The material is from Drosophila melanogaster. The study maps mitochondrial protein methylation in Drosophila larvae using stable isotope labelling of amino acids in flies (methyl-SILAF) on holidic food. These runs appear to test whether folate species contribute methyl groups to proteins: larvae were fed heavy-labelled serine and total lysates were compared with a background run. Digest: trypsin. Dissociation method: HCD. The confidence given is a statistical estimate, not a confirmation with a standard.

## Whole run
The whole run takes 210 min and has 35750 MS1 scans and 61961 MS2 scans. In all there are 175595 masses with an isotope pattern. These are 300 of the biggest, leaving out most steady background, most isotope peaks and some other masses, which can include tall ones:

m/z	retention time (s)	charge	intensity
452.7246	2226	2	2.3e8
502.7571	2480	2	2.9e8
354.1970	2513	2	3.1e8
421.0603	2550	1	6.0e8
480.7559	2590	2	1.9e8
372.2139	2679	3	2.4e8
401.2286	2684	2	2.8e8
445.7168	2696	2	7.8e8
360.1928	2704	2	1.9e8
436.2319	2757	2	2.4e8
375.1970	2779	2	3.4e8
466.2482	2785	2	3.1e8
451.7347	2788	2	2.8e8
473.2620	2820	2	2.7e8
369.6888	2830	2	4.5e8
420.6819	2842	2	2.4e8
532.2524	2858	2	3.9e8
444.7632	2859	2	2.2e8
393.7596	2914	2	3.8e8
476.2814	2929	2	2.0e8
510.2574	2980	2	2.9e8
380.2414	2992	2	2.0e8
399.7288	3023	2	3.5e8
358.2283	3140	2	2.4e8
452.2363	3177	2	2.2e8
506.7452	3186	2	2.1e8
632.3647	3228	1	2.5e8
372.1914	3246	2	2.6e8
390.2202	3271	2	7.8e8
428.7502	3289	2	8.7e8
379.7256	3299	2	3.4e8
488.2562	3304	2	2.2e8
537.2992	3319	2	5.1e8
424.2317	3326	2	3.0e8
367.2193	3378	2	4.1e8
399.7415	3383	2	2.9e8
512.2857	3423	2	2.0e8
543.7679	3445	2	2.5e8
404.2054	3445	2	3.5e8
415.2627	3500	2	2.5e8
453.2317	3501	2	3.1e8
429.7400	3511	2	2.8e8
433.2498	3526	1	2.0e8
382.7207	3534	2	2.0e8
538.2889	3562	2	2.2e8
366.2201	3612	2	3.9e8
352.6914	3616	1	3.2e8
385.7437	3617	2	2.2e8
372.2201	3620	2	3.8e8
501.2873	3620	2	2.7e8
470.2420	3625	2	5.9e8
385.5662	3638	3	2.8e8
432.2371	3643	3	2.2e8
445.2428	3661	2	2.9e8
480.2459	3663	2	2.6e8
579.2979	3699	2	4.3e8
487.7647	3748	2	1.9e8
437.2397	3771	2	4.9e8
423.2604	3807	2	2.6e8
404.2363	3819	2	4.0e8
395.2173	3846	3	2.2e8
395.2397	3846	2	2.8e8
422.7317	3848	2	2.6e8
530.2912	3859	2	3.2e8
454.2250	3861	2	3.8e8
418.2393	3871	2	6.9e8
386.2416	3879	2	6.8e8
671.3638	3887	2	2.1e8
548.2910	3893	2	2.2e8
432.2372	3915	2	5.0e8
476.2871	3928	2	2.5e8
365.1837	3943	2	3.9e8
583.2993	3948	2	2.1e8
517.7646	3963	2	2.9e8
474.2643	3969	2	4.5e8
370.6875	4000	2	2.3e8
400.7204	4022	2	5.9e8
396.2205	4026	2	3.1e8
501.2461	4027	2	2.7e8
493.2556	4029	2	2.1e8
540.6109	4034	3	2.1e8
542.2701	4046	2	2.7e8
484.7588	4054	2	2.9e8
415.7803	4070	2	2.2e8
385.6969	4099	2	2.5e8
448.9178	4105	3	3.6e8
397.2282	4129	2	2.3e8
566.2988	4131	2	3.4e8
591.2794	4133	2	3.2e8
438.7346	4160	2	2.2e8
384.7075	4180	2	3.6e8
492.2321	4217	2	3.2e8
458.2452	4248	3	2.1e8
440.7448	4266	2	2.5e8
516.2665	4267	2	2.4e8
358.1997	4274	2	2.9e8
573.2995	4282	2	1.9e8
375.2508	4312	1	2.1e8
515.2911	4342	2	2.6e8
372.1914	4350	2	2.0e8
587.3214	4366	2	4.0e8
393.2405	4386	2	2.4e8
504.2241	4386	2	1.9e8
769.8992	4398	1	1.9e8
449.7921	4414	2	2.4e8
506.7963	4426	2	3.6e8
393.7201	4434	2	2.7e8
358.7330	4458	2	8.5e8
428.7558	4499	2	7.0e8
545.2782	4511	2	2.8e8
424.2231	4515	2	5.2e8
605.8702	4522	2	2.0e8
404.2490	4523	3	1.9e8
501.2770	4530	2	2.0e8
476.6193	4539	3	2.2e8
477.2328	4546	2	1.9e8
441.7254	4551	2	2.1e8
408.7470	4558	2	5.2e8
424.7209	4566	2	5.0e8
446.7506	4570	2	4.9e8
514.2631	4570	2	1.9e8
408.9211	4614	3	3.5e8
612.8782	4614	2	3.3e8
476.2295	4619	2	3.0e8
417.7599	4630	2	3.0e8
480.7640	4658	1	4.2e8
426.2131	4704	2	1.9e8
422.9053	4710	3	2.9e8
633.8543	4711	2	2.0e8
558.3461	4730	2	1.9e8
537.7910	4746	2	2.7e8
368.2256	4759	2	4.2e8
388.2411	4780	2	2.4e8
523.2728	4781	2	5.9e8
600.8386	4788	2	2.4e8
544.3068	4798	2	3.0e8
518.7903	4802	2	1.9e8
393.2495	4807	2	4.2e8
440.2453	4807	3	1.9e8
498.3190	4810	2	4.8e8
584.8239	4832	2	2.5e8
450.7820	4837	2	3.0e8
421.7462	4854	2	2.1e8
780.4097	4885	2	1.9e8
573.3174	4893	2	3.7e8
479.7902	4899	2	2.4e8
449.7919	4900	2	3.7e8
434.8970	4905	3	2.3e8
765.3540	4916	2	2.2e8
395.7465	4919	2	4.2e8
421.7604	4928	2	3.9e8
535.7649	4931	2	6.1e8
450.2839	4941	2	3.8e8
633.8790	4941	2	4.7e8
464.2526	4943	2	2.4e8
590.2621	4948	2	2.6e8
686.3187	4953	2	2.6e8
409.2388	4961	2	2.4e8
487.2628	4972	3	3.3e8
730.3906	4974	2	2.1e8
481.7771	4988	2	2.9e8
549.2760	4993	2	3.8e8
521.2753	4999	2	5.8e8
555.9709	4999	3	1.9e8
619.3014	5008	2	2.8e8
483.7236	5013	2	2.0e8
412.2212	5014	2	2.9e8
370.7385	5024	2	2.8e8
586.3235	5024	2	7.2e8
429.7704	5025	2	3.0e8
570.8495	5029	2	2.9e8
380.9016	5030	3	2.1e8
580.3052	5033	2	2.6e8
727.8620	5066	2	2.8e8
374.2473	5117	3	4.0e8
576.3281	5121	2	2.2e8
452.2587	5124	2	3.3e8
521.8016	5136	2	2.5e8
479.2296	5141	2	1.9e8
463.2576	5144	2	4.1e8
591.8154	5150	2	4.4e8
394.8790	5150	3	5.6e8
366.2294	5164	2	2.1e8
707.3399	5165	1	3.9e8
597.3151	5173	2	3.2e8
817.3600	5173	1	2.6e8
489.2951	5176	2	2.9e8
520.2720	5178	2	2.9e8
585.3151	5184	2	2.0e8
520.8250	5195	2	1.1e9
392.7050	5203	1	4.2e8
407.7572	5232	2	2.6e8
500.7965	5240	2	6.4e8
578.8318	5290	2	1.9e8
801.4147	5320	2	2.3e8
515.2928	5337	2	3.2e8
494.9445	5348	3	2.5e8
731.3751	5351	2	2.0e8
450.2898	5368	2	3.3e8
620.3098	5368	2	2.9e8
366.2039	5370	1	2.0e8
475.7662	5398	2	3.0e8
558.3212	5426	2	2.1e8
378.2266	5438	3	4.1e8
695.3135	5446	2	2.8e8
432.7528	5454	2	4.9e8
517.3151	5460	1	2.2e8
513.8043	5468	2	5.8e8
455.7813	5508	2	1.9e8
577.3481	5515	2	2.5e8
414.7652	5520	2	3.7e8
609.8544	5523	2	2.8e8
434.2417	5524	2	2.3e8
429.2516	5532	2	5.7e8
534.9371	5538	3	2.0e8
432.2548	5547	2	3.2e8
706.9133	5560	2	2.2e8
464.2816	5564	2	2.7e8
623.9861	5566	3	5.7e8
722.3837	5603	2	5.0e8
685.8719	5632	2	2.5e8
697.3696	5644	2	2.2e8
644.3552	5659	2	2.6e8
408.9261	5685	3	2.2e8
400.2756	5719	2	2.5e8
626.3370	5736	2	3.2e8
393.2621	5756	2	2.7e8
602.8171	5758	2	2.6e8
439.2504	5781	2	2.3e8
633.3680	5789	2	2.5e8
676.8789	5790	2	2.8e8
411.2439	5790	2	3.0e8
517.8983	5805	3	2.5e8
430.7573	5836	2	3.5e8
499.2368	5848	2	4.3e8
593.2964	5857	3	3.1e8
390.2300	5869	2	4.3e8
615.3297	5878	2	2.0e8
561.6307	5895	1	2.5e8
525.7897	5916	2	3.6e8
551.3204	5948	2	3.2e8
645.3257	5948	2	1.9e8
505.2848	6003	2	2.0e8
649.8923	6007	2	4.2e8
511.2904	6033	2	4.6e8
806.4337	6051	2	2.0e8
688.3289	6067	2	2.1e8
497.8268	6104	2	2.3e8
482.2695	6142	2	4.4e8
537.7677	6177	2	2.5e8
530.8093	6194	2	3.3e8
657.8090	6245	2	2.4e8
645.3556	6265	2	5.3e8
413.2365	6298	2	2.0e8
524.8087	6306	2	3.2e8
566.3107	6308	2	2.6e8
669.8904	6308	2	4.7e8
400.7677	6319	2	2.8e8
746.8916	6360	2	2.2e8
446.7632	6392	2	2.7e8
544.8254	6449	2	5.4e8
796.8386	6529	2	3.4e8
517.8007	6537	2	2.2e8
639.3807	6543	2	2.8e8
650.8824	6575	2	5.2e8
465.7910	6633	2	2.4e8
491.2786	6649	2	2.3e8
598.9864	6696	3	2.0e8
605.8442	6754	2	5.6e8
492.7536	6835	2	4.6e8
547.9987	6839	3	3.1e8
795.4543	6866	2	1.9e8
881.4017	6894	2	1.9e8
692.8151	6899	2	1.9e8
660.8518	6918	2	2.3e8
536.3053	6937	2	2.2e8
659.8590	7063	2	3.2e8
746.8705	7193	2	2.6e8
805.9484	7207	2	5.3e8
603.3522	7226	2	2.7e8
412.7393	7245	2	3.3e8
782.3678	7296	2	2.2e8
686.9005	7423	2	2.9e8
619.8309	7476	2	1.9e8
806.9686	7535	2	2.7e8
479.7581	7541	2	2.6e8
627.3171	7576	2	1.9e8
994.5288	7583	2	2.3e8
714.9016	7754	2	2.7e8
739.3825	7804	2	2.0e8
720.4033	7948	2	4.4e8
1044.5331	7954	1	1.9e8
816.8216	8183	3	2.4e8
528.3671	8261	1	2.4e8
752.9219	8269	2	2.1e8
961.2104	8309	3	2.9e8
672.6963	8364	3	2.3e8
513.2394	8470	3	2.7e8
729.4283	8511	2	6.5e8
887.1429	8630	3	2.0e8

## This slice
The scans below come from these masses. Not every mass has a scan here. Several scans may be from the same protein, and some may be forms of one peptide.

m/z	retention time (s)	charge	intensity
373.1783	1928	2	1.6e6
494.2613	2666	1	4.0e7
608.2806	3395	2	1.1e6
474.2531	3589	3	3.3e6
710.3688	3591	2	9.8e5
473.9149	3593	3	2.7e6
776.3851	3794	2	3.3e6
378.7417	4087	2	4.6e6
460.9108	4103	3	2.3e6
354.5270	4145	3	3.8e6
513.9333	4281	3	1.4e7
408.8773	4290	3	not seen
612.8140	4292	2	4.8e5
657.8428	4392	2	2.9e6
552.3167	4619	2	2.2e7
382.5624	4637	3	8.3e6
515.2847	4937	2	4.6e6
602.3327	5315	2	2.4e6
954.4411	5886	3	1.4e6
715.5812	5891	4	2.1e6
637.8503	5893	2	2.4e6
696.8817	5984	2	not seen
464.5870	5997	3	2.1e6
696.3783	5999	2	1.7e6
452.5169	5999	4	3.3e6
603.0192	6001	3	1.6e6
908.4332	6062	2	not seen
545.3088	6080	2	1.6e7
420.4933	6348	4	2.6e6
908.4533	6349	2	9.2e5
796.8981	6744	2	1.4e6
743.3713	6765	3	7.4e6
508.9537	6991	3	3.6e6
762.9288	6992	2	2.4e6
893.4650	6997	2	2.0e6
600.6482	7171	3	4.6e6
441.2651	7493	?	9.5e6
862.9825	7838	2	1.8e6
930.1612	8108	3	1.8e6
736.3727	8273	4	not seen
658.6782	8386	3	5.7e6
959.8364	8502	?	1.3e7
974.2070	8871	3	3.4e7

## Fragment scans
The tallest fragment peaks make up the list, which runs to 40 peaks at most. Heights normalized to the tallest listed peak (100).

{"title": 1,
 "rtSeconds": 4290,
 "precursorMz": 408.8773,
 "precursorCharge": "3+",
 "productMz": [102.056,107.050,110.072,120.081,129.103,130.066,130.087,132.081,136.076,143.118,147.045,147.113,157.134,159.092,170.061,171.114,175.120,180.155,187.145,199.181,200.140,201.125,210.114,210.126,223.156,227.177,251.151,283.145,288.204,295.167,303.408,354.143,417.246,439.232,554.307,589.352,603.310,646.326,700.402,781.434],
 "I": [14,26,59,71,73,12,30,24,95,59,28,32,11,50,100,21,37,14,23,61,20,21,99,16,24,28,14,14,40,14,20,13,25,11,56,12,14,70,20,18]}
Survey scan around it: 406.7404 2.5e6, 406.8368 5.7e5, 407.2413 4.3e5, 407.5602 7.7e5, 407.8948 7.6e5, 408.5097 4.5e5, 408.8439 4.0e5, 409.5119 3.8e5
Peak labels:
102.056 imm(E)
110.072 imm(H)
159.092 imm(W)
175.120 y(1)
288.204 y(2)
417.246 y(3)
554.307 y(4)
781.434 y(6)
Call: WEQNIHELR, probability 0.99
From: Ubiquinone biosynthesis protein COQ4 homolog, mitochondrial (Coq4, Q9VVG6)

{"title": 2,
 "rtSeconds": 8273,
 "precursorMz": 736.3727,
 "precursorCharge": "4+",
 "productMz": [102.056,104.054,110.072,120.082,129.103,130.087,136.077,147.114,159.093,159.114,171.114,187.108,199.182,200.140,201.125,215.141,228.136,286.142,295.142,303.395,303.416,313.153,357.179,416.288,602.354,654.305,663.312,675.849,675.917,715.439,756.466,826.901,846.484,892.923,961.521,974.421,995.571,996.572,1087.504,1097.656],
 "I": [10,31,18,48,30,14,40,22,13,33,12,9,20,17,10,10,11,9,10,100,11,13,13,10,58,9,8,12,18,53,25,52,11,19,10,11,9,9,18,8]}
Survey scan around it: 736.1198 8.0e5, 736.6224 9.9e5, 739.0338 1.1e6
Peak labels:
102.056 imm(E)
104.054 imm(M)
110.072 imm(H)
129.103 y(1)-H2O
130.087 y(1)-NH3
136.077 imm(Y)
147.114 y(1)
159.114 y(3)²⁺
171.114 int LG
201.125 int TV
286.142 int GEV
295.142 int PTN-H2O
313.153 int PTN
357.179 int GEVA
416.288 y(4)
602.354 y(6)
654.305 b(10)-H2O²⁺
663.312 b(10)²⁺
715.439 y(7)
826.901 b(13)²⁺
846.484 y(8)
974.421 b(7)
1087.504 b(8)
Call: YREC(+57.02)HDLIHTVLDMPTNMLGEVAVK at M+1, probability 0.85
From: Ubiquinone biosynthesis protein COQ4 homolog, mitochondrial (Coq4, Q9VVG6)

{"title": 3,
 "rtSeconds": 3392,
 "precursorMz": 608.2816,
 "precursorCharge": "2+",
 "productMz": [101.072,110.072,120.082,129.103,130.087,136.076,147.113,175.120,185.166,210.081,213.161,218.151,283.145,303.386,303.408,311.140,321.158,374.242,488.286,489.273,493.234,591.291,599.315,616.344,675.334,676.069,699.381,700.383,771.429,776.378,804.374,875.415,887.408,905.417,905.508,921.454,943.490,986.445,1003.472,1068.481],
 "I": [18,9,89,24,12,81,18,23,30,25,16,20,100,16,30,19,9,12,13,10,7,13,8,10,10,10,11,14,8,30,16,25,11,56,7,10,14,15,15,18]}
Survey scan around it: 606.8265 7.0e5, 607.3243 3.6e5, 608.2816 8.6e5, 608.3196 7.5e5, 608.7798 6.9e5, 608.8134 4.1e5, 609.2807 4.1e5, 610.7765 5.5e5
Peak labels:
101.072 imm(Q)
120.082 imm(F)
129.103 y(1)-H2O
130.087 y(1)-NH3
136.076 imm(Y)
147.113 y(1)
218.151 y(2)
283.145 a(2)
311.140 b(2)
374.242 y(4)
488.286 y(5)
599.315 y(6)-NH3
616.344 y(6)
776.378 y(7)
887.408 y(8)-H2O
905.417 y(8)
1068.481 y(9)
Call: FYEC(+57.02)QNGVAK, probability 0.99
From: Mucin 96D (Muc96D, Q8IMS9)

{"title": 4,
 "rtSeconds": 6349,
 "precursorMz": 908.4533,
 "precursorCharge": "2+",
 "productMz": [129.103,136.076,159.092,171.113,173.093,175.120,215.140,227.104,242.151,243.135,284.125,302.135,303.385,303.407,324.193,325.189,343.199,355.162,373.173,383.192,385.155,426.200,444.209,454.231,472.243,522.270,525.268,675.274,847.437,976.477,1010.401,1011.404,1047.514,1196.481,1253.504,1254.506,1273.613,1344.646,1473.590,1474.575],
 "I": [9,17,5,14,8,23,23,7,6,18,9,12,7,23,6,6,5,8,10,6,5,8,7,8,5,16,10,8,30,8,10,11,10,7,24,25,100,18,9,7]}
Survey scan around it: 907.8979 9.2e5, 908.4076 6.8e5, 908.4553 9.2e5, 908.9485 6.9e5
Peak labels:
171.113 b(2)
173.093 int AT
175.120 y(1)
227.104 int PE
242.151 b(3)
284.125 int ATE-H2O
302.135 int ATE
325.189 b(4)-H2O
343.199 b(4)
373.173 int ATEA
454.231 b(5)-H2O
472.243 b(5)
522.270 y(4)
525.268 b(6)-H2O
847.437 y(7)
976.477 y(8)
1047.514 y(9)
1273.613 y(11)
1344.646 y(12)
Call: AVATEAPEAEPLDAFER, probability 0.90
From: Ubiquinone biosynthesis protein COQ4 homolog, mitochondrial (Coq4, Q9VVG6)

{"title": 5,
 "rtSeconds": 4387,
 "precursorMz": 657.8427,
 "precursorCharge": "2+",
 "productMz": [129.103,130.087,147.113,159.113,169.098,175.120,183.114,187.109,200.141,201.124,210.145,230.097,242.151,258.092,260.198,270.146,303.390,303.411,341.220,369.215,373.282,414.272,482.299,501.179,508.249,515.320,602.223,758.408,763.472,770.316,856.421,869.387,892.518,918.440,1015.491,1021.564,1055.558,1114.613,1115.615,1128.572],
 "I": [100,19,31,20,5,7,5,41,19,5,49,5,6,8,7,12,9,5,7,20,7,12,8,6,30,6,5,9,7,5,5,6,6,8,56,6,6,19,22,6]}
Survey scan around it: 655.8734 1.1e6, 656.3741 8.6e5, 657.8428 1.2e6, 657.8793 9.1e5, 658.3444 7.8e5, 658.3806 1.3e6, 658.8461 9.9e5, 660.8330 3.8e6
Peak labels:
129.103 y(1)-H2O
130.087 y(1)-NH3
147.113 y(1)
159.113 a(2)
169.098 b(2)-H2O
187.109 b(2)
270.146 int TPA
369.215 int TPAV
414.272 y(4)
501.179 int PC(+57.02)QD
508.249 y(9)²⁺
515.320 y(5)
602.223 int PC(+57.02)QDT
758.408 y(7)
918.440 y(8)
1015.491 y(9)
1128.572 y(10)
Call: SVIPC(+57.02)QDTPAVK, probability 0.99
From: Leukotriene A(4) hydrolase (pepCG10602, Q9VJ39)

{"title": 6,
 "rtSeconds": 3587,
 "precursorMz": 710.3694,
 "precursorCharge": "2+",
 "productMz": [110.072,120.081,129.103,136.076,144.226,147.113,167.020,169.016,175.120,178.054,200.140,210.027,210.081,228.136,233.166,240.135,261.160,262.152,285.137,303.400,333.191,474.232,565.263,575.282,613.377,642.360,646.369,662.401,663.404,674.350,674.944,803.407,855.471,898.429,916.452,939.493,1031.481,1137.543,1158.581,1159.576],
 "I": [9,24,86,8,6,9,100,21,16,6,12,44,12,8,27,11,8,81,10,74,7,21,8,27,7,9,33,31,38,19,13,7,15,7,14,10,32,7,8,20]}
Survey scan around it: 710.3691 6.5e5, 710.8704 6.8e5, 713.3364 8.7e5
Peak labels:
120.081 imm(F)
175.120 y(1)
233.166 a(2)
261.160 b(2)
262.152 y(2)
474.232 y(4)
575.282 y(5)
674.350 y(6)
916.452 y(8)
1031.481 y(9)
1158.581 b(10)
1159.576 y(10)
Call: FLKDNQVTPDSR, probability 0.99
From: Ubiquinone biosynthesis protein COQ4 homolog, mitochondrial (Coq4, Q9VVG6)

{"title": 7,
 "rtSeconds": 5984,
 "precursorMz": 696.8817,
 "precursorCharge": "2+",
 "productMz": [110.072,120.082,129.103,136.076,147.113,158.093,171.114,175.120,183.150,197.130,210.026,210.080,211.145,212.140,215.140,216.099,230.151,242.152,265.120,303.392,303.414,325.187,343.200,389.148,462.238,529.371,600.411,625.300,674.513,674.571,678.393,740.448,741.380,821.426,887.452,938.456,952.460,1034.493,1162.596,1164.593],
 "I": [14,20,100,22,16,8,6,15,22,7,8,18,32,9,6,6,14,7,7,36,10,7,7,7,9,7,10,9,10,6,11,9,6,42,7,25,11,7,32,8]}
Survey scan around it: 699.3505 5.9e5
Peak labels:
129.103 y(1)-H2O
136.076 imm(Y)
147.113 y(1)
212.140 b(2)-H2O
230.151 b(2)
462.238 y(3)
625.300 y(4)
821.426 y(6)
952.460 y(7)
1162.596 y(9)
Call: TKPLMPVYWEK at M+1, probability 0.99
From: Ubiquinone biosynthesis protein COQ4 homolog, mitochondrial (Coq4, Q9VVG6)

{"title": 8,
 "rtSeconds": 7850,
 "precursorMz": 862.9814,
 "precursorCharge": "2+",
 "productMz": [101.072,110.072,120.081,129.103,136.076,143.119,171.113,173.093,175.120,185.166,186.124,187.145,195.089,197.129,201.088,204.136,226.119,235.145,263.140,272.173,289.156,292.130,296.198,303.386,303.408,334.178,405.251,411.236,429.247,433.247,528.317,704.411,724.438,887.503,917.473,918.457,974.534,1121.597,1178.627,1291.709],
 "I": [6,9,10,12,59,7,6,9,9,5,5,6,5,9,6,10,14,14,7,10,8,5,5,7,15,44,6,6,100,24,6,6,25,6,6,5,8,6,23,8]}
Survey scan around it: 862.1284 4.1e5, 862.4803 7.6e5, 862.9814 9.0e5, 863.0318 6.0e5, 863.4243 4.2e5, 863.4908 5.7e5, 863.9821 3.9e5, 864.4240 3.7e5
Peak labels:
101.072 imm(Q)
120.081 imm(F)
129.103 y(1)-H2O
136.076 imm(Y)
143.119 a(2)
171.113 b(2)
186.124 y(2)-H2O
197.129 int PV
204.136 y(2)
226.119 int PQ
235.145 int YV-CO
263.140 int YV
292.130 int GFS
296.198 int PVV
334.178 b(3)
405.251 a(4)
411.236 y(4)-H2O
429.247 y(4)
433.247 b(4)
528.317 y(5)
724.438 y(7)
887.503 y(8)
974.534 y(9)
1121.597 y(10)
1178.627 y(11)
1291.709 y(12)
Call: GIYVIGFSYPVVPQGK at M+1, probability 0.99
From: 2-amino-3-ketobutyrate coenzyme A ligase, mitochondrial (Gcat, Q9VTN9)

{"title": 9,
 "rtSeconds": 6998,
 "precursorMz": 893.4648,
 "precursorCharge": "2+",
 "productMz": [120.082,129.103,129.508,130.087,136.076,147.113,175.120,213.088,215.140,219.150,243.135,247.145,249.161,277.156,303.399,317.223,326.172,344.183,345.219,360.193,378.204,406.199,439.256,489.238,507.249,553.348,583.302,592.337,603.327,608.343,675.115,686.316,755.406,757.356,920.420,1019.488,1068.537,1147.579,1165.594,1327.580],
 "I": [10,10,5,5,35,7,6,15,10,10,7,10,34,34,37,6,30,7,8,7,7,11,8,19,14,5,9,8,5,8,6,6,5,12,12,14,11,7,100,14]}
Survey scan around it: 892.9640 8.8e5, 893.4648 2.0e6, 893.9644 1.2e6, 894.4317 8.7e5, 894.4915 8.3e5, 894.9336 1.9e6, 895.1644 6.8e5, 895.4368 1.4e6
Peak labels:
120.082 imm(F)
129.103 y(1)-H2O
130.087 y(1)-NH3
136.076 imm(Y)
147.113 y(1)
213.088 int PD
215.140 int TL
243.135 int LE
249.161 a(2)
277.156 b(2)
326.172 int LET-H2O
344.183 int LET
378.204 a(3)
406.199 b(3)
489.238 b(4)-H2O
507.249 b(4)
583.302 y(11)²⁺
608.343 y(6)
755.406 y(7)
1068.537 y(10)
1147.579 y(11)-H2O
1165.594 y(11)
Call: YLETLPPDTFGAAYVK at M+1, probability 0.99
From: Ubiquinone biosynthesis protein COQ4 homolog, mitochondrial (Coq4, Q9VVG6)

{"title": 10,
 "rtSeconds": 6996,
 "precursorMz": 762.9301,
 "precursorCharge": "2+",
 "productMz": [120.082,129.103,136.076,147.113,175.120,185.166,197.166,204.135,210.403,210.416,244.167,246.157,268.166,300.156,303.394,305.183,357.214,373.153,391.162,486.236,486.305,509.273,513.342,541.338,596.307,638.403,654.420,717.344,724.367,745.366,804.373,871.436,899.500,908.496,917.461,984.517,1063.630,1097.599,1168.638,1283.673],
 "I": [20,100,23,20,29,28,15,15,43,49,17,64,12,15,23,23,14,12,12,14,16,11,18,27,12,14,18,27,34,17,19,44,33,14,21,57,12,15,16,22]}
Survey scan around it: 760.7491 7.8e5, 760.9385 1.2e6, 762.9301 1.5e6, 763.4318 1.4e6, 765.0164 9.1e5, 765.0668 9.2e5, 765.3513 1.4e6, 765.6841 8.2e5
Peak labels:
120.082 imm(F)
129.103 y(1)-H2O
147.113 y(1)
204.135 y(2)
300.156 int LDA
305.183 y(3)
357.214 b(3)
509.273 y(5)
513.342 a(5)
541.338 b(5)
596.307 y(6)
654.420 b(6)
724.367 y(8)
871.436 y(9)
984.517 y(10)
1097.599 y(11)
1168.638 y(12)
1283.673 y(13)
Call: KLDAIIFGASGFTGK, probability 0.99
From: RH49330p (Sccpdh2, Q9VG81)

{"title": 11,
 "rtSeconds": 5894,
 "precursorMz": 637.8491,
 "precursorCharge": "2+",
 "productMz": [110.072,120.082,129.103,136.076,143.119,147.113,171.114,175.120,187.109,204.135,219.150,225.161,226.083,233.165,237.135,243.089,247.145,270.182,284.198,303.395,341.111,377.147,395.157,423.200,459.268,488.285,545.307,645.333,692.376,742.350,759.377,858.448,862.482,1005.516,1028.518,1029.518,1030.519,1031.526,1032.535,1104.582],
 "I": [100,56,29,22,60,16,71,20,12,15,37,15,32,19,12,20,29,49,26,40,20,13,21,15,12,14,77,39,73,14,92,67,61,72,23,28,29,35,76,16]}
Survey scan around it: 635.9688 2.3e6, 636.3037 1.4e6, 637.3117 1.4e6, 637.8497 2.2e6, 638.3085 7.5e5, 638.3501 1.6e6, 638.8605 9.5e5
Peak labels:
120.082 imm(F)
143.119 a(2)
171.114 b(2)
175.120 y(1)
270.182 b(3)
459.268 y(4)
645.333 y(6)
742.350 y(7)-NH3
759.377 y(7)
858.448 y(8)
1005.516 y(9)
1104.582 y(10)
Call: GIVFVNGENLGR, probability 0.99
From: Beta-galactosidase (Ect3, Q9VGE7)

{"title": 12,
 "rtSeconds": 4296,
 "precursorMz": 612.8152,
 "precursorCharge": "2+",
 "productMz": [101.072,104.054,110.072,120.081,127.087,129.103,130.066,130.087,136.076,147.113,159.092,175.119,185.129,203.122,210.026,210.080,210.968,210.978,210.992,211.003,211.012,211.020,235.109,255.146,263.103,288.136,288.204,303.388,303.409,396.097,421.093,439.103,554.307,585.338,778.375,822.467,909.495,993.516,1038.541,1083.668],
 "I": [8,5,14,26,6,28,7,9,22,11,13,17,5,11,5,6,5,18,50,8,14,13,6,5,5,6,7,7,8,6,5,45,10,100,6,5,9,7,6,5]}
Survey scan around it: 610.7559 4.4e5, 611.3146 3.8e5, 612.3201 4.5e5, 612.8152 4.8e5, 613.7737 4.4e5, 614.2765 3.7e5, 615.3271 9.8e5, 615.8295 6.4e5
Same neutral mass as scan 1, in a different charge state and at about the same time. The peaks in common include scan 1's y(1), y(2) and y(4).
Peak labels:
101.072 imm(Q)
110.072 imm(H)
159.092 imm(W)
175.119 y(1)
288.136 a(2)
288.204 y(2)
554.307 y(4)
909.495 y(7)
1038.541 y(8)
Call: WEQNIHELR, probability 0.90
From: Ubiquinone biosynthesis protein COQ4 homolog, mitochondrial (Coq4, Q9VVG6)

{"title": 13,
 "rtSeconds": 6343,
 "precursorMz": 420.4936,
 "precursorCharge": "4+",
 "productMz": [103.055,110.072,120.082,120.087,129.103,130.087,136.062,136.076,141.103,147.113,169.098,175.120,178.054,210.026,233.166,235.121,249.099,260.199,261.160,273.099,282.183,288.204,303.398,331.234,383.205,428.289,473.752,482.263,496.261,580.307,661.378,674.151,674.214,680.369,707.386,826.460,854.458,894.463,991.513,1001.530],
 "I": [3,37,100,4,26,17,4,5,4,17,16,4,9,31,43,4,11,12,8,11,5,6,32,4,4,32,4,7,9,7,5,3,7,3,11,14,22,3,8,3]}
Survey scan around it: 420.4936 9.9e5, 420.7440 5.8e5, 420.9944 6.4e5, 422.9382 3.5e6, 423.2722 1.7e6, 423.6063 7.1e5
Peak labels:
110.072 imm(H)
120.082 imm(F)
129.103 y(1)-H2O
130.087 y(1)-NH3
141.103 int PA-CO
147.113 y(1)
169.098 int PA
233.166 a(2)
235.121 int HP
260.199 y(2)
261.160 b(2)
282.183 int PAL
331.234 y(3)
383.205 int PER
428.289 y(4)
661.378 y(11)²⁺
707.386 int PERLPN
826.460 y(7)
Call: LFPERLPNFHPALK, probability 0.99
From: RH49330p (Sccpdh2, Q9VG81)

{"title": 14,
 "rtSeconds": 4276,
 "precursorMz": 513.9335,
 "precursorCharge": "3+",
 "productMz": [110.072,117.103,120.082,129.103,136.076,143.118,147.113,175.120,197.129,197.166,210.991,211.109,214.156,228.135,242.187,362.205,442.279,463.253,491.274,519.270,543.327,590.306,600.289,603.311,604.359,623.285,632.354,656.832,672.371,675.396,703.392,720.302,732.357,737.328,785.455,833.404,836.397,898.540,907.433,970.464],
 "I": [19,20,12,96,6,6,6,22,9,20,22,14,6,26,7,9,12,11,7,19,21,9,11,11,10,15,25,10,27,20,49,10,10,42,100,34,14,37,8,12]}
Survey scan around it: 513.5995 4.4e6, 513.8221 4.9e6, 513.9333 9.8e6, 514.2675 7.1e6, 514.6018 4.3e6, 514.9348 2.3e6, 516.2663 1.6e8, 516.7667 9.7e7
Peak labels:
110.072 imm(H)
175.120 y(1)
211.109 b(2)-NH3
228.135 b(2)
600.289 y(11)²⁺
603.311 y(5)
656.832 y(12)²⁺
732.357 y(6)
833.404 y(7)
970.464 y(8)
Call: VQISAAHTEAEIDR, probability 0.99
From: 2-amino-3-ketobutyrate coenzyme A ligase, mitochondrial (Gcat, Q9VTN9)
Further peaks fit a co-eluting peptide: GRGTFLAVNC(+57.02)TNTK, charge 3, m/z 513.60; its peaks: y(1) 147.113, y(3) 362.205, y(4) 463.253, b(5) 519.270, y(5) 623.285, b(6) 632.354, b(7) 703.392, y(6) 737.328, y(7) 836.397, y(8) 907.433

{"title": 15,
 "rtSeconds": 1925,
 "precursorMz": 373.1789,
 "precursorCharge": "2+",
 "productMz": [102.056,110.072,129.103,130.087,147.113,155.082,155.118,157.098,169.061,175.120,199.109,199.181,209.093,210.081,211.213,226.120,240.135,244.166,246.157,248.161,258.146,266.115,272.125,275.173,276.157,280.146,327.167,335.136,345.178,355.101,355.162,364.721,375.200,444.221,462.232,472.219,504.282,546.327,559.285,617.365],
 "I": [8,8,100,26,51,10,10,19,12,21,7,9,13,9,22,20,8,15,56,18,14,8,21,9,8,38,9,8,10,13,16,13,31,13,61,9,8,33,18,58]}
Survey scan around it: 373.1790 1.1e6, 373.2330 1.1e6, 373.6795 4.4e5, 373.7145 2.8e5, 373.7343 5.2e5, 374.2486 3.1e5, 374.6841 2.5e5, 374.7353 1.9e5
Peak labels:
102.056 a(1)
169.061 b(2)-H2O
175.120 y(1)
246.157 y(2)
266.115 b(3)-H2O
280.146 y(5)²⁺
375.200 y(3)
444.221 y(4)-H2O
462.232 y(4)
559.285 y(5)
Call: EGPSEAR, probability 0.99
From: RH49330p (Sccpdh2, Q9VG81)

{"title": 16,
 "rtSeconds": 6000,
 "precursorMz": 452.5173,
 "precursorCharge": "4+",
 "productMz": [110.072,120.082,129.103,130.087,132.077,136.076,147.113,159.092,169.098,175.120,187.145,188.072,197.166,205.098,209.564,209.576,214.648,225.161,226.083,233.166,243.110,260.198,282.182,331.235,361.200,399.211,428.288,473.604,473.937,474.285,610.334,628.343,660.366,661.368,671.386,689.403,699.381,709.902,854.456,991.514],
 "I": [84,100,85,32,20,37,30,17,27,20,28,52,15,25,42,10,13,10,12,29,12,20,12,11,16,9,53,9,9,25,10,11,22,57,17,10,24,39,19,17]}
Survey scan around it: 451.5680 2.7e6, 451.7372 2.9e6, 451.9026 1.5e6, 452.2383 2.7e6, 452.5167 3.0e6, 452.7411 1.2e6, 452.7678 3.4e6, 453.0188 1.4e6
Compared with scan 13, this peptide measures about 128.09 Da heavier. The peaks in common include that scan's y(1), y(2), y(3) and y(4).
Peak labels:
110.072 imm(H)
120.082 imm(F)
129.103 y(1)-H2O
130.087 y(1)-NH3
147.113 y(1)
169.098 int PA
214.648 y(4)²⁺
225.161 b(2)-NH3
260.198 y(2)
282.182 int PAL
331.235 y(3)
428.288 y(4)
473.604 y(12)³⁺
473.937 y(12)³⁺+i
709.902 y(12)²⁺
Call: KLFPERLPNFHPALK, probability 0.90
From: RH49330p (Sccpdh2, Q9VG81)

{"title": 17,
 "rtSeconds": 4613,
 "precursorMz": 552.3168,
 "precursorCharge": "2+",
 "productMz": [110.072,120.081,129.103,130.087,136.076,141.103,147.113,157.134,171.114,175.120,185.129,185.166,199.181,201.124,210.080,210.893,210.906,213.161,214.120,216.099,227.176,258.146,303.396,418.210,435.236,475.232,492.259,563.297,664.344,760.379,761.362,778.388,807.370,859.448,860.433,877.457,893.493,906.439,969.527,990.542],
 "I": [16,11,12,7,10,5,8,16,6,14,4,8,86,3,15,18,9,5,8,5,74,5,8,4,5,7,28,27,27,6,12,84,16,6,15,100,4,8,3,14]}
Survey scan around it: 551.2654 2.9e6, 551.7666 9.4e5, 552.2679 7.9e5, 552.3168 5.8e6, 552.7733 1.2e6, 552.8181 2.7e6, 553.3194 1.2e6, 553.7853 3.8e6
Peak labels:
136.076 imm(Y)
175.120 y(1)
185.166 int LV-CO
199.181 a(2)
213.161 int LV
214.120 int VN
216.099 int NT
227.176 b(2)
418.210 y(3)-NH3
435.236 y(3)
475.232 y(4)-NH3
492.259 y(4)
563.297 y(5)
664.344 y(6)
760.379 y(7)-H2O
761.362 y(7)-NH3
778.388 y(7)
859.448 y(8)-H2O
860.433 y(8)-NH3
877.457 y(8)
990.542 y(9)
Call: ILVNTAGPYR, probability 0.99
From: RH49330p (Sccpdh2, Q9VG81)

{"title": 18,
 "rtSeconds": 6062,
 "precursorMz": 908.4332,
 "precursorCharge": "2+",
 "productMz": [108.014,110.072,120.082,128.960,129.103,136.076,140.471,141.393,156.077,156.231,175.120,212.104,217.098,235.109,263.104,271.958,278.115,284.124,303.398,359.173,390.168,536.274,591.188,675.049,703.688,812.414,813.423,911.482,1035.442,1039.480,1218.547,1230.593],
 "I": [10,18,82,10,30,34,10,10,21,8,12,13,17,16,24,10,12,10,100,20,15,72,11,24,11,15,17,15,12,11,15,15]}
Peak labels: no ion series assigned
Call: no confident match

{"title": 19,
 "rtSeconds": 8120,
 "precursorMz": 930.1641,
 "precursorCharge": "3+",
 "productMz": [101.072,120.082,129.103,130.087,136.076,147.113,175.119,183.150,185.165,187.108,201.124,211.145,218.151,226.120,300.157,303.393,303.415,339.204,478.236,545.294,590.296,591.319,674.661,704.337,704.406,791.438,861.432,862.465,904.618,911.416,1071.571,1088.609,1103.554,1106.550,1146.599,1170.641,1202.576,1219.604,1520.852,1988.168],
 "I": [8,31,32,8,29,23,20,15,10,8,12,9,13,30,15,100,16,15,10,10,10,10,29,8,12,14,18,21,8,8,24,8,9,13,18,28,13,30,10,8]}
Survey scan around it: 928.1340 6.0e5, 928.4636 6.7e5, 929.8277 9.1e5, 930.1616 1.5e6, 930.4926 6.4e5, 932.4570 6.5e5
Peak labels:
101.072 imm(Q)
129.103 y(1)-H2O
130.087 y(1)-NH3
147.113 y(1)
201.124 y(2)-NH3
218.151 y(2)
300.157 b(3)-NH3
478.236 y(4)
545.294 b(5)
591.319 y(5)
704.406 y(6)
791.438 y(7)
861.432 b(8)
862.465 y(8)
1071.571 b(10)
1146.599 b(22)-H2O²⁺
1170.641 b(11)
1202.576 y(11)-NH3
1219.604 y(11)
Call: SKTDLSQTPIVIADVNNEASLLEMAK at M+1, probability 0.90
From: RH49330p (Sccpdh2, Q9VG81)

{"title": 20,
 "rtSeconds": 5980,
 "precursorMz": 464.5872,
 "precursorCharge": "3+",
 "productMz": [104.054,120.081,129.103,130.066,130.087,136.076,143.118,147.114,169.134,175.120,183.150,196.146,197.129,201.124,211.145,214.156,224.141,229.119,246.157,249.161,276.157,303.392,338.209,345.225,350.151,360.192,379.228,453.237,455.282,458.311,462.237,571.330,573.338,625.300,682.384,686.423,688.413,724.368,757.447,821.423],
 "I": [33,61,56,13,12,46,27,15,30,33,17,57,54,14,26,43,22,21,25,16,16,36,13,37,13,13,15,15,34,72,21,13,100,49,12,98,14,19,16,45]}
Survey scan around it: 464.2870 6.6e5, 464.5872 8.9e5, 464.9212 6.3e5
Peak labels:
104.054 imm(M)
129.103 y(1)-H2O
130.087 y(1)-NH3
136.076 imm(Y)
147.114 y(1)
276.157 y(2)
360.192 int PVY
462.237 y(3)
571.330 b(5)
625.300 y(4)
724.368 y(5)
821.423 y(6)
Call: TKPLMPVYWEK, probability 0.99
From: Ubiquinone biosynthesis protein COQ4 homolog, mitochondrial (Coq4, Q9VVG6)
Further peaks fit a co-eluting peptide: QLLDIVAR, charge 2, m/z 464.29; its peaks: y(1) 175.120, y(2) 246.157, y(3) 345.225, y(4) 458.311, y(5) 573.338, y(6) 686.423

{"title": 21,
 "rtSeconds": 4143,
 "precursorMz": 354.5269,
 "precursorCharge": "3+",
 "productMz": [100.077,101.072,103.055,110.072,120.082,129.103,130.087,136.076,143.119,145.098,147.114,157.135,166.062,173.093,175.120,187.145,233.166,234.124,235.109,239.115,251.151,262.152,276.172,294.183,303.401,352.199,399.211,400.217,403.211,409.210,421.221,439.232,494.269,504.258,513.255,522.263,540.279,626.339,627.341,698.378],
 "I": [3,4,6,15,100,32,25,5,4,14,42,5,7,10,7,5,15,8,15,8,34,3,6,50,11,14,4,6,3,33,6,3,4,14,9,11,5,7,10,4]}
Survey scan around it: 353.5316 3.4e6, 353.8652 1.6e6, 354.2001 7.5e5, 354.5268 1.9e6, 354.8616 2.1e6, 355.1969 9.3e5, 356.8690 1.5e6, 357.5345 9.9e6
Peak labels:
110.072 imm(H)
120.082 imm(F)
129.103 y(1)-H2O
130.087 y(1)-NH3
147.114 y(1)
239.115 int HT
251.151 b(2)
276.172 y(2)-H2O
294.183 y(2)
352.199 b(3)
409.210 y(3)
421.221 b(4)-H2O
439.232 b(4)
540.279 b(5)
Call: IHTSTIDFK, probability 0.99
From: Ubiquinone biosynthesis protein COQ4 homolog, mitochondrial (Coq4, Q9VVG6)

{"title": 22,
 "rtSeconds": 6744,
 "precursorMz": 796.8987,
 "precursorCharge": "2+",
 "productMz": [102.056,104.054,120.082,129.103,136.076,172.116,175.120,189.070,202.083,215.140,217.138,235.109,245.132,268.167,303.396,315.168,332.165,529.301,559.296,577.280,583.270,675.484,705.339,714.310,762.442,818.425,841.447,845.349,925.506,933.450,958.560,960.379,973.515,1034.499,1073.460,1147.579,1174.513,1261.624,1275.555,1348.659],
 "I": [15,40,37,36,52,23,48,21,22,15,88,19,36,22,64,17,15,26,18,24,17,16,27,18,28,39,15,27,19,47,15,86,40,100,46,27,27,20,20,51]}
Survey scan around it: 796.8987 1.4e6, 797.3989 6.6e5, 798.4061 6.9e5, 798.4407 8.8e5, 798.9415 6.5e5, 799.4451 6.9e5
Peak labels:
102.056 imm(E)
104.054 imm(M)
175.120 y(1)
202.083 int SN
215.140 int LT
217.138 a(2)
245.132 b(2)
315.168 int LSN
332.165 b(3)
559.296 b(5)
577.280 y(4)
705.339 y(5)
818.425 y(6)
933.450 y(7)
1034.499 y(8)
1147.579 y(9)
1261.624 y(10)
1348.659 y(11)
Call: MLSNLTDLQEC(+57.02)IR, probability 0.99
From: Leukotriene A(4) hydrolase (pepCG10602, Q9VJ39)
Further peaks fit a co-eluting peptide: MGETTIDMMYGGMR, charge 2, m/z 796.84; its peaks: b(2) 189.070, y(5) 583.270, y(6) 714.310, y(7) 845.349, y(8) 960.379, y(9) 1073.460, y(10) 1174.513, y(11) 1275.555

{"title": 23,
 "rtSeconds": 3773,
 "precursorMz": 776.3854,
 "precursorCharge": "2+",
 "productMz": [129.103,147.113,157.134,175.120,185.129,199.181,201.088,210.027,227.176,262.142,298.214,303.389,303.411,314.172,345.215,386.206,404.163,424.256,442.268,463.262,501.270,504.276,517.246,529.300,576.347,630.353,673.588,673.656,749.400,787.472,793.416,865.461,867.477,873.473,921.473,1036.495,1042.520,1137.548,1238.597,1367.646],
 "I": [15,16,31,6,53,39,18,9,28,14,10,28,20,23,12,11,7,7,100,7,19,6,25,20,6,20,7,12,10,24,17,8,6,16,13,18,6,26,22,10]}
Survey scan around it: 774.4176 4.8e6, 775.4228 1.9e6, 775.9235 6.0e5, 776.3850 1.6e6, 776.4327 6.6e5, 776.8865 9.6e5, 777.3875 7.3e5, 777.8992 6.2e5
Peak labels:
129.103 y(1)-H2O
147.113 y(1)
157.134 a(2)
185.129 b(2)
201.088 int AE
314.172 b(3)
345.215 y(3)
424.256 y(4)-H2O
442.268 y(4)
529.300 y(5)
630.353 y(6)
793.416 y(7)
921.473 y(8)
1036.495 y(9)
1137.548 y(10)
1238.597 y(11)
1367.646 y(12)
Call: LAETTDQYTSPPTK, probability 0.99
From: RH49330p (Sccpdh2, Q9VG81)

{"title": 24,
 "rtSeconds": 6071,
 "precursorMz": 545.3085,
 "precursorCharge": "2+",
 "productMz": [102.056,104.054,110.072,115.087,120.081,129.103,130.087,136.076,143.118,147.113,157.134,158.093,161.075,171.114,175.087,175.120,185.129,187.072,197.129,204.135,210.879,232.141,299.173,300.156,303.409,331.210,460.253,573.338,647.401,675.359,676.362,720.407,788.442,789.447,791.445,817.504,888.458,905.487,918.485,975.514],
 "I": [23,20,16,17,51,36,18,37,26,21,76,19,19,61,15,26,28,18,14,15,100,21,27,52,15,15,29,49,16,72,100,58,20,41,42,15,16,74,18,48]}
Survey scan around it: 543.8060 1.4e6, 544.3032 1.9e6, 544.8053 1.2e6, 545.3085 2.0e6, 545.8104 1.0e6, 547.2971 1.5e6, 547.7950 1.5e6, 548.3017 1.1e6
Peak labels:
102.056 imm(E)
120.081 imm(F)
157.134 a(2)
158.093 y(1)-NH3
175.120 y(1)
185.129 b(2)
232.141 y(2)
299.173 b(3)
331.210 y(3)
460.253 y(4)
573.338 y(5)
720.407 y(6)
791.445 y(7)
888.458 y(8)-NH3
905.487 y(8)
Call: AINAFIEVGR, probability 0.99
From: 2-amino-3-ketobutyrate coenzyme A ligase, mitochondrial (Gcat, Q9VTN9)

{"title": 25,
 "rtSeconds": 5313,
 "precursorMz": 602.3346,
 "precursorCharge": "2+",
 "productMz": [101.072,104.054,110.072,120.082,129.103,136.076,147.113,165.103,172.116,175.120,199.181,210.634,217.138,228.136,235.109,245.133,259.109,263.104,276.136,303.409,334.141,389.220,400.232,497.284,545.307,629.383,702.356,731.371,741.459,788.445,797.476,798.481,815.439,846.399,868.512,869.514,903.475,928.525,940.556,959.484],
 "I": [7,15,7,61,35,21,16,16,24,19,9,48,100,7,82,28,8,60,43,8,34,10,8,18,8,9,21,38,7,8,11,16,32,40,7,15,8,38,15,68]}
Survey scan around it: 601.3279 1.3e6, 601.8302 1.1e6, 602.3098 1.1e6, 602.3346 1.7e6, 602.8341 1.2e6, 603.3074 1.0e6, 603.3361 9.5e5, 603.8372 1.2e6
Peak labels:
101.072 imm(Q)
120.082 imm(F)
175.120 y(1)
259.109 b(2)-NH3
276.136 b(2)
389.220 b(3)
702.356 y(6)
815.439 y(7)
928.525 y(8)
Call: FQIIVENQGR, probability 0.90
From: Beta-galactosidase (Ect3, Q9VGE7)
Further peaks fit a co-eluting peptide: MILDGEIQER, charge 2, m/z 602.31; its peaks: b(2) 245.133, y(4) 545.307, y(6) 731.371, y(7) 846.399, y(8) 959.484

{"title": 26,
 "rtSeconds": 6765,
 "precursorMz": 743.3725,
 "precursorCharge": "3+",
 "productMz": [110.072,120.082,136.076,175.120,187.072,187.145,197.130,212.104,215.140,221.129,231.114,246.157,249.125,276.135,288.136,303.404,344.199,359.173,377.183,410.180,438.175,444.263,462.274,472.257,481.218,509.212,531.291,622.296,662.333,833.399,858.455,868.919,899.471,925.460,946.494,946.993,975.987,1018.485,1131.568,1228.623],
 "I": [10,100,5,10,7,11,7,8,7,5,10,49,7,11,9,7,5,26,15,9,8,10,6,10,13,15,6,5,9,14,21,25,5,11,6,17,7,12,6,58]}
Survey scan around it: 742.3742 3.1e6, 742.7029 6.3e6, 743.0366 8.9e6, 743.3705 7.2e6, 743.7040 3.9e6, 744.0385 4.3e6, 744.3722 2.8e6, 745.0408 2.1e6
Peak labels:
110.072 imm(H)
120.082 imm(F)
175.120 y(1)
187.072 int GE
187.145 int TI-CO
197.130 int PV
215.140 int TI
221.129 int FT-CO
231.114 int FT-H2O
246.157 y(2)
249.125 int FT
276.135 b(3)
344.199 int VML
359.173 b(4)-H2O
377.183 b(4)
438.175 int GENH
472.257 b(5)-H2O
531.291 y(5)
662.333 y(6)
833.399 y(15)²⁺
858.455 y(8)
868.919 y(16)²⁺
925.460 y(17)²⁺
975.987 y(18)²⁺
1018.485 y(9)
1131.568 y(10)
1228.623 y(11)
Call: AGFTIAGENHPIC(+57.02)PVMLGDAR at M+2, probability 0.99
From: 2-amino-3-ketobutyrate coenzyme A ligase, mitochondrial (Gcat, Q9VTN9)

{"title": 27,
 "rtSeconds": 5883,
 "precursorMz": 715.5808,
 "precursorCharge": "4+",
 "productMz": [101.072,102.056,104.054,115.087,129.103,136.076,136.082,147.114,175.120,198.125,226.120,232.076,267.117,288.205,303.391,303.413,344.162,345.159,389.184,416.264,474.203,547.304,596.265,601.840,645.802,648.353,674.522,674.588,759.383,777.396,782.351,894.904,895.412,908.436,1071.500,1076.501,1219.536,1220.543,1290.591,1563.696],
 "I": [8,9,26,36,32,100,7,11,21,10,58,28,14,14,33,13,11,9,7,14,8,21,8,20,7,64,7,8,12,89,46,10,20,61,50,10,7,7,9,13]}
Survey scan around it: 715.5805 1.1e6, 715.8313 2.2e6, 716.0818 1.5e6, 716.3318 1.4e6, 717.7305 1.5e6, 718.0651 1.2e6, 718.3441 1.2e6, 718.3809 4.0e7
Peak labels:
101.072 imm(Q)
102.056 imm(E)
104.054 imm(M)
136.076 imm(Y)
175.120 y(1)
198.125 int PQ-CO
226.120 int PQ
232.076 b(2)
288.205 y(2)
345.159 b(3)
389.184 int PQY
416.264 y(3)
474.203 b(4)
547.304 y(4)
596.265 b(11)²⁺
645.802 b(12)²⁺
648.353 y(5)
759.383 y(6)-H2O
777.396 y(6)
782.351 b(15)²⁺
894.904 b(17)²⁺
895.412 b(17)²⁺+i
908.436 y(7)
1071.500 y(8)
1076.501 b(10)
1290.591 b(12)
1563.696 b(15)
Call: AC(+57.02)IEAGTHHVDVSGEPQYMETMQLR, probability 0.99
From: RH49330p (Sccpdh2, Q9VG81)

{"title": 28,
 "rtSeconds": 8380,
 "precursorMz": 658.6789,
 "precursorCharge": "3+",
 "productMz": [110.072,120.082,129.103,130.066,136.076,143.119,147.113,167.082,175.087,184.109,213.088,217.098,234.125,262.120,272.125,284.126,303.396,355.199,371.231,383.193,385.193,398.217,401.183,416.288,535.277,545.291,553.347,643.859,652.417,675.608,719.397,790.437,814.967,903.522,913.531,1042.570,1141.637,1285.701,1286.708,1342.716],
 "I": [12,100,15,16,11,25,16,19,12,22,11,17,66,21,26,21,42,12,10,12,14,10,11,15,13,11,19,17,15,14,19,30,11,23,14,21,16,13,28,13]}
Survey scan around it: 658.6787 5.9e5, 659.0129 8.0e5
Peak labels:
110.072 imm(H)
120.082 imm(F)
129.103 y(1)-H2O
147.113 y(1)
234.125 a(2)
262.120 b(2)
272.125 int DGV
416.288 y(4)
553.347 y(5)
652.417 y(6)
790.437 y(15)-H2O²⁺
913.531 y(8)
1042.570 y(9)
1141.637 y(10)
1342.716 y(12)
Call: NFDGVVNSVENFVHLGVK, probability 0.99
From: RH49330p (Sccpdh2, Q9VG81)

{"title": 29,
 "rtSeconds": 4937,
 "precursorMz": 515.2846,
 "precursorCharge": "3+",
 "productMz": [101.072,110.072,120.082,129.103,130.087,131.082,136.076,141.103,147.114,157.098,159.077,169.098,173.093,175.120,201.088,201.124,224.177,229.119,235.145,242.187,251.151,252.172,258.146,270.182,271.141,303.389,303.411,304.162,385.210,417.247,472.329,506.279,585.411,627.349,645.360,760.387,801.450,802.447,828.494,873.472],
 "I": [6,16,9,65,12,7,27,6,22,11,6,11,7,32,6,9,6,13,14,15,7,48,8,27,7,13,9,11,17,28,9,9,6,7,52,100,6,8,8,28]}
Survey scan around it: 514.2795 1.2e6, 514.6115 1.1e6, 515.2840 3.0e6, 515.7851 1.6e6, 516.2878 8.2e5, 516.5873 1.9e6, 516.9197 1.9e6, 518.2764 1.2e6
Peak labels:
101.072 imm(Q)
110.072 imm(H)
129.103 y(1)-H2O
130.087 y(1)-NH3
131.082 a(2)
136.076 imm(Y)
147.114 y(1)
159.077 b(2)
258.146 y(2)-NH3
801.450 y(7)
802.447 y(7)+i
Call: TGPAIYHGQLDIQK at M+3, probability 0.60
From: Beta-galactosidase (Ect3, Q9VGE7), if the peptide is right

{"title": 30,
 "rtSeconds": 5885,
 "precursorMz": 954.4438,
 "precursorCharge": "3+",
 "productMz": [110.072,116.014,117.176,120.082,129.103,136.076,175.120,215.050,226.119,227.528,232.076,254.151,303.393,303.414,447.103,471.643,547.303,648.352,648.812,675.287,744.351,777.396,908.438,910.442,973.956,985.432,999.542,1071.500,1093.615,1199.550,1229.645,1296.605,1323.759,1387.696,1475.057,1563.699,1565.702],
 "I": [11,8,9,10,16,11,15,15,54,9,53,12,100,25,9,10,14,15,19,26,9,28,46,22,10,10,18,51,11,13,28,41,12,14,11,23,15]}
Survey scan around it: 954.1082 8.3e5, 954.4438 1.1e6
Peak labels:
110.072 imm(H)
136.076 imm(Y)
175.120 y(1)
226.119 int PQ
232.076 b(2)
547.303 y(4)
648.352 y(5)
648.812 y(10)²⁺
777.396 y(6)
908.438 y(7)
1071.500 y(8)
1199.550 y(9)
1296.605 y(10)
1563.699 b(15)
Call: AC(+57.02)IEAGTHHVDVSGEPQYMETMQLR at M+2, probability 0.90
From: RH49330p (Sccpdh2, Q9VG81)

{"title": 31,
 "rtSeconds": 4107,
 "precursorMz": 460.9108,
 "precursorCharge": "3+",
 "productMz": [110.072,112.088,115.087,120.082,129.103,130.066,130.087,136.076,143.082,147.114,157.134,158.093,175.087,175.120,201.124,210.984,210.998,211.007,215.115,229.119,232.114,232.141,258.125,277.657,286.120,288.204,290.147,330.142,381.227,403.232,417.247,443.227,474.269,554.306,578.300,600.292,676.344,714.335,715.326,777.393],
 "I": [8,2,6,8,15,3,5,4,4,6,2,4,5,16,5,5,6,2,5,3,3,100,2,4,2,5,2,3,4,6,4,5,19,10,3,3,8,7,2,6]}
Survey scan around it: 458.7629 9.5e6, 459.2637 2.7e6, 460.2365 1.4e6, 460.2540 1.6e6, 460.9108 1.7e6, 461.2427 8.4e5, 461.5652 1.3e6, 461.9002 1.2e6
Relative to scan 12, this peptide measures about 156.09 Da heavier. Shared peaks include scan 12's y(1), y(2) and y(4).
Peak labels:
110.072 imm(H)
112.088 imm(R-NH3)
158.093 y(1)-NH3
175.120 y(1)
277.657 y(4)²⁺
288.204 y(2)
417.247 y(3)
554.306 y(4)
600.292 b(4)
714.335 b(5)
Call: RWEQNIHELR, probability 0.99
From: Ubiquinone biosynthesis protein COQ4 homolog, mitochondrial (Coq4, Q9VVG6)

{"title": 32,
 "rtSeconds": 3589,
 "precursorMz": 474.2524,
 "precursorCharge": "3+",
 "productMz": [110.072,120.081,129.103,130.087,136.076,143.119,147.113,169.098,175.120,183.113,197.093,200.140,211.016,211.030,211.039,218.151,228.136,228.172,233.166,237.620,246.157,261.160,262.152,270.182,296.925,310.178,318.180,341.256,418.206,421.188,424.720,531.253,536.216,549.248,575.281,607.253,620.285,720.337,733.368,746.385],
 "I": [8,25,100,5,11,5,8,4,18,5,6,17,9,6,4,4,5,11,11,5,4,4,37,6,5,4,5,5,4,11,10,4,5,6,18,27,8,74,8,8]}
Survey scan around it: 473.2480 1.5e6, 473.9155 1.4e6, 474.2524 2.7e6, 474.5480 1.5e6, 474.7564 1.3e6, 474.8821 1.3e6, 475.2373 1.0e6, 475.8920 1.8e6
Peak labels:
120.081 imm(F)
175.120 y(1)
233.166 a(2)
237.620 y(4)²⁺
261.160 b(2)
262.152 y(2)
575.281 y(5)
746.385 b(6)
Call: FLKDNQVTPDSR at M+1, probability 0.90
From: Ubiquinone biosynthesis protein COQ4 homolog, mitochondrial (Coq4, Q9VVG6)

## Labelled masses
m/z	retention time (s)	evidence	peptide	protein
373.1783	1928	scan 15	EGPSEAR	Sccpdh2
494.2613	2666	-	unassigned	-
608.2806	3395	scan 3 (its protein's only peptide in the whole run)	FYEC(+57.02)QNGVAK	Muc96D (rests on one peptide)
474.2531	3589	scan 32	FLKDNQVTPDSR at M+1	Coq4
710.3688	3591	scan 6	FLKDNQVTPDSR	Coq4
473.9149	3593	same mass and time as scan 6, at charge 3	FLKDNQVTPDSR	Coq4
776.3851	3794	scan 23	LAETTDQYTSPPTK	Sccpdh2
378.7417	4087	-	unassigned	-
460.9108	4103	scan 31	RWEQNIHELR	Coq4
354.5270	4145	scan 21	IHTSTIDFK	Coq4
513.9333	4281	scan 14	VQISAAHTEAEIDR	Gcat
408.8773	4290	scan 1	WEQNIHELR	Coq4
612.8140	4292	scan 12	WEQNIHELR	Coq4
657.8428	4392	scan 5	SVIPC(+57.02)QDTPAVK	Leukotriene A(4) hydrolase (Q9VJ39)
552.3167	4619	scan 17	ILVNTAGPYR	Sccpdh2
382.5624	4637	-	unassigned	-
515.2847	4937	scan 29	TGPAIYHGQLDIQK at M+3 (uncertain)	Ect3, if the peptide is right
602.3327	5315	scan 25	FQIIVENQGR	Ect3
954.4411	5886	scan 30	AC(+57.02)IEAGTHHVDVSGEPQYMETMQLR at M+2	Sccpdh2
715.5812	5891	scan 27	AC(+57.02)IEAGTHHVDVSGEPQYMETMQLR	Sccpdh2
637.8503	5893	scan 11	GIVFVNGENLGR	Ect3
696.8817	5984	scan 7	TKPLMPVYWEK at M+1	Coq4
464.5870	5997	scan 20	TKPLMPVYWEK	Coq4
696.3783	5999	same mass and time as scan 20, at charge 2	TKPLMPVYWEK	Coq4
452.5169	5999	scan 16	KLFPERLPNFHPALK	Sccpdh2
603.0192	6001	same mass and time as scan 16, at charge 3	KLFPERLPNFHPALK	Sccpdh2
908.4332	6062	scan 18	unassigned	-
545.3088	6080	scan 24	AINAFIEVGR	Gcat
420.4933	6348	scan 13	LFPERLPNFHPALK	Sccpdh2
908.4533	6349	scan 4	AVATEAPEAEPLDAFER	Coq4
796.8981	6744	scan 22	MLSNLTDLQEC(+57.02)IR	Leukotriene A(4) hydrolase (Q9VJ39)
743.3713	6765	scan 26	AGFTIAGENHPIC(+57.02)PVMLGDAR at M+2	Gcat
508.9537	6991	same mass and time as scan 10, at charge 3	KLDAIIFGASGFTGK	Sccpdh2
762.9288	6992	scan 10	KLDAIIFGASGFTGK	Sccpdh2
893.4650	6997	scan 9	YLETLPPDTFGAAYVK at M+1	Coq4
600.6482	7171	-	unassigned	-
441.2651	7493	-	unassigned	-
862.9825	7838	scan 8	GIYVIGFSYPVVPQGK at M+1	Gcat
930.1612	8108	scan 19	SKTDLSQTPIVIADVNNEASLLEMAK at M+1	Sccpdh2
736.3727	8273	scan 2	YREC(+57.02)HDLIHTVLDMPTNMLGEVAVK at M+1	Coq4
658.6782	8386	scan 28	NFDGVVNSVENFVHLGVK	Sccpdh2
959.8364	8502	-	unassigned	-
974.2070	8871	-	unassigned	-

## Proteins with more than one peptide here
- Scans 1, 2, 4, 6, 7, 9, 12, 20, 21, 31 and 32: 8 peptides of Ubiquinone biosynthesis protein COQ4 homolog, mitochondrial (Coq4, Q9VVG6). These scans cover residues 27-43, 113-149, 167-191 and 237-257 of its 268 residues.
- Scans 5 and 22: 2 peptides of Leukotriene A(4) hydrolase (pepCG10602, Q9VJ39). These scans cover residues 218-229 and 411-423 of its 684 residues.
- Scans 8, 14, 24 and 26: 4 peptides of 2-amino-3-ketobutyrate coenzyme A ligase, mitochondrial (Gcat, Q9VTN9). These scans cover residues 335-355, 368-383 and 388-411 of its 417 residues.
- Scans 10, 13, 15, 16, 17, 19, 23, 27, 28 and 30: 9 peptides of RH49330p (Sccpdh2, Q9VG81). These scans cover residues 5-19, 55-80, 84-93, 102-126, 159-176, 211-225, 320-326 and 347-360 of its 431 residues.
- Scans 11 and 25: 2 peptides of Beta-galactosidase (Ect3, Q9VGE7). These scans cover residues 468-477 and 574-585 of its 637 residues. Scan 29 may belong here too.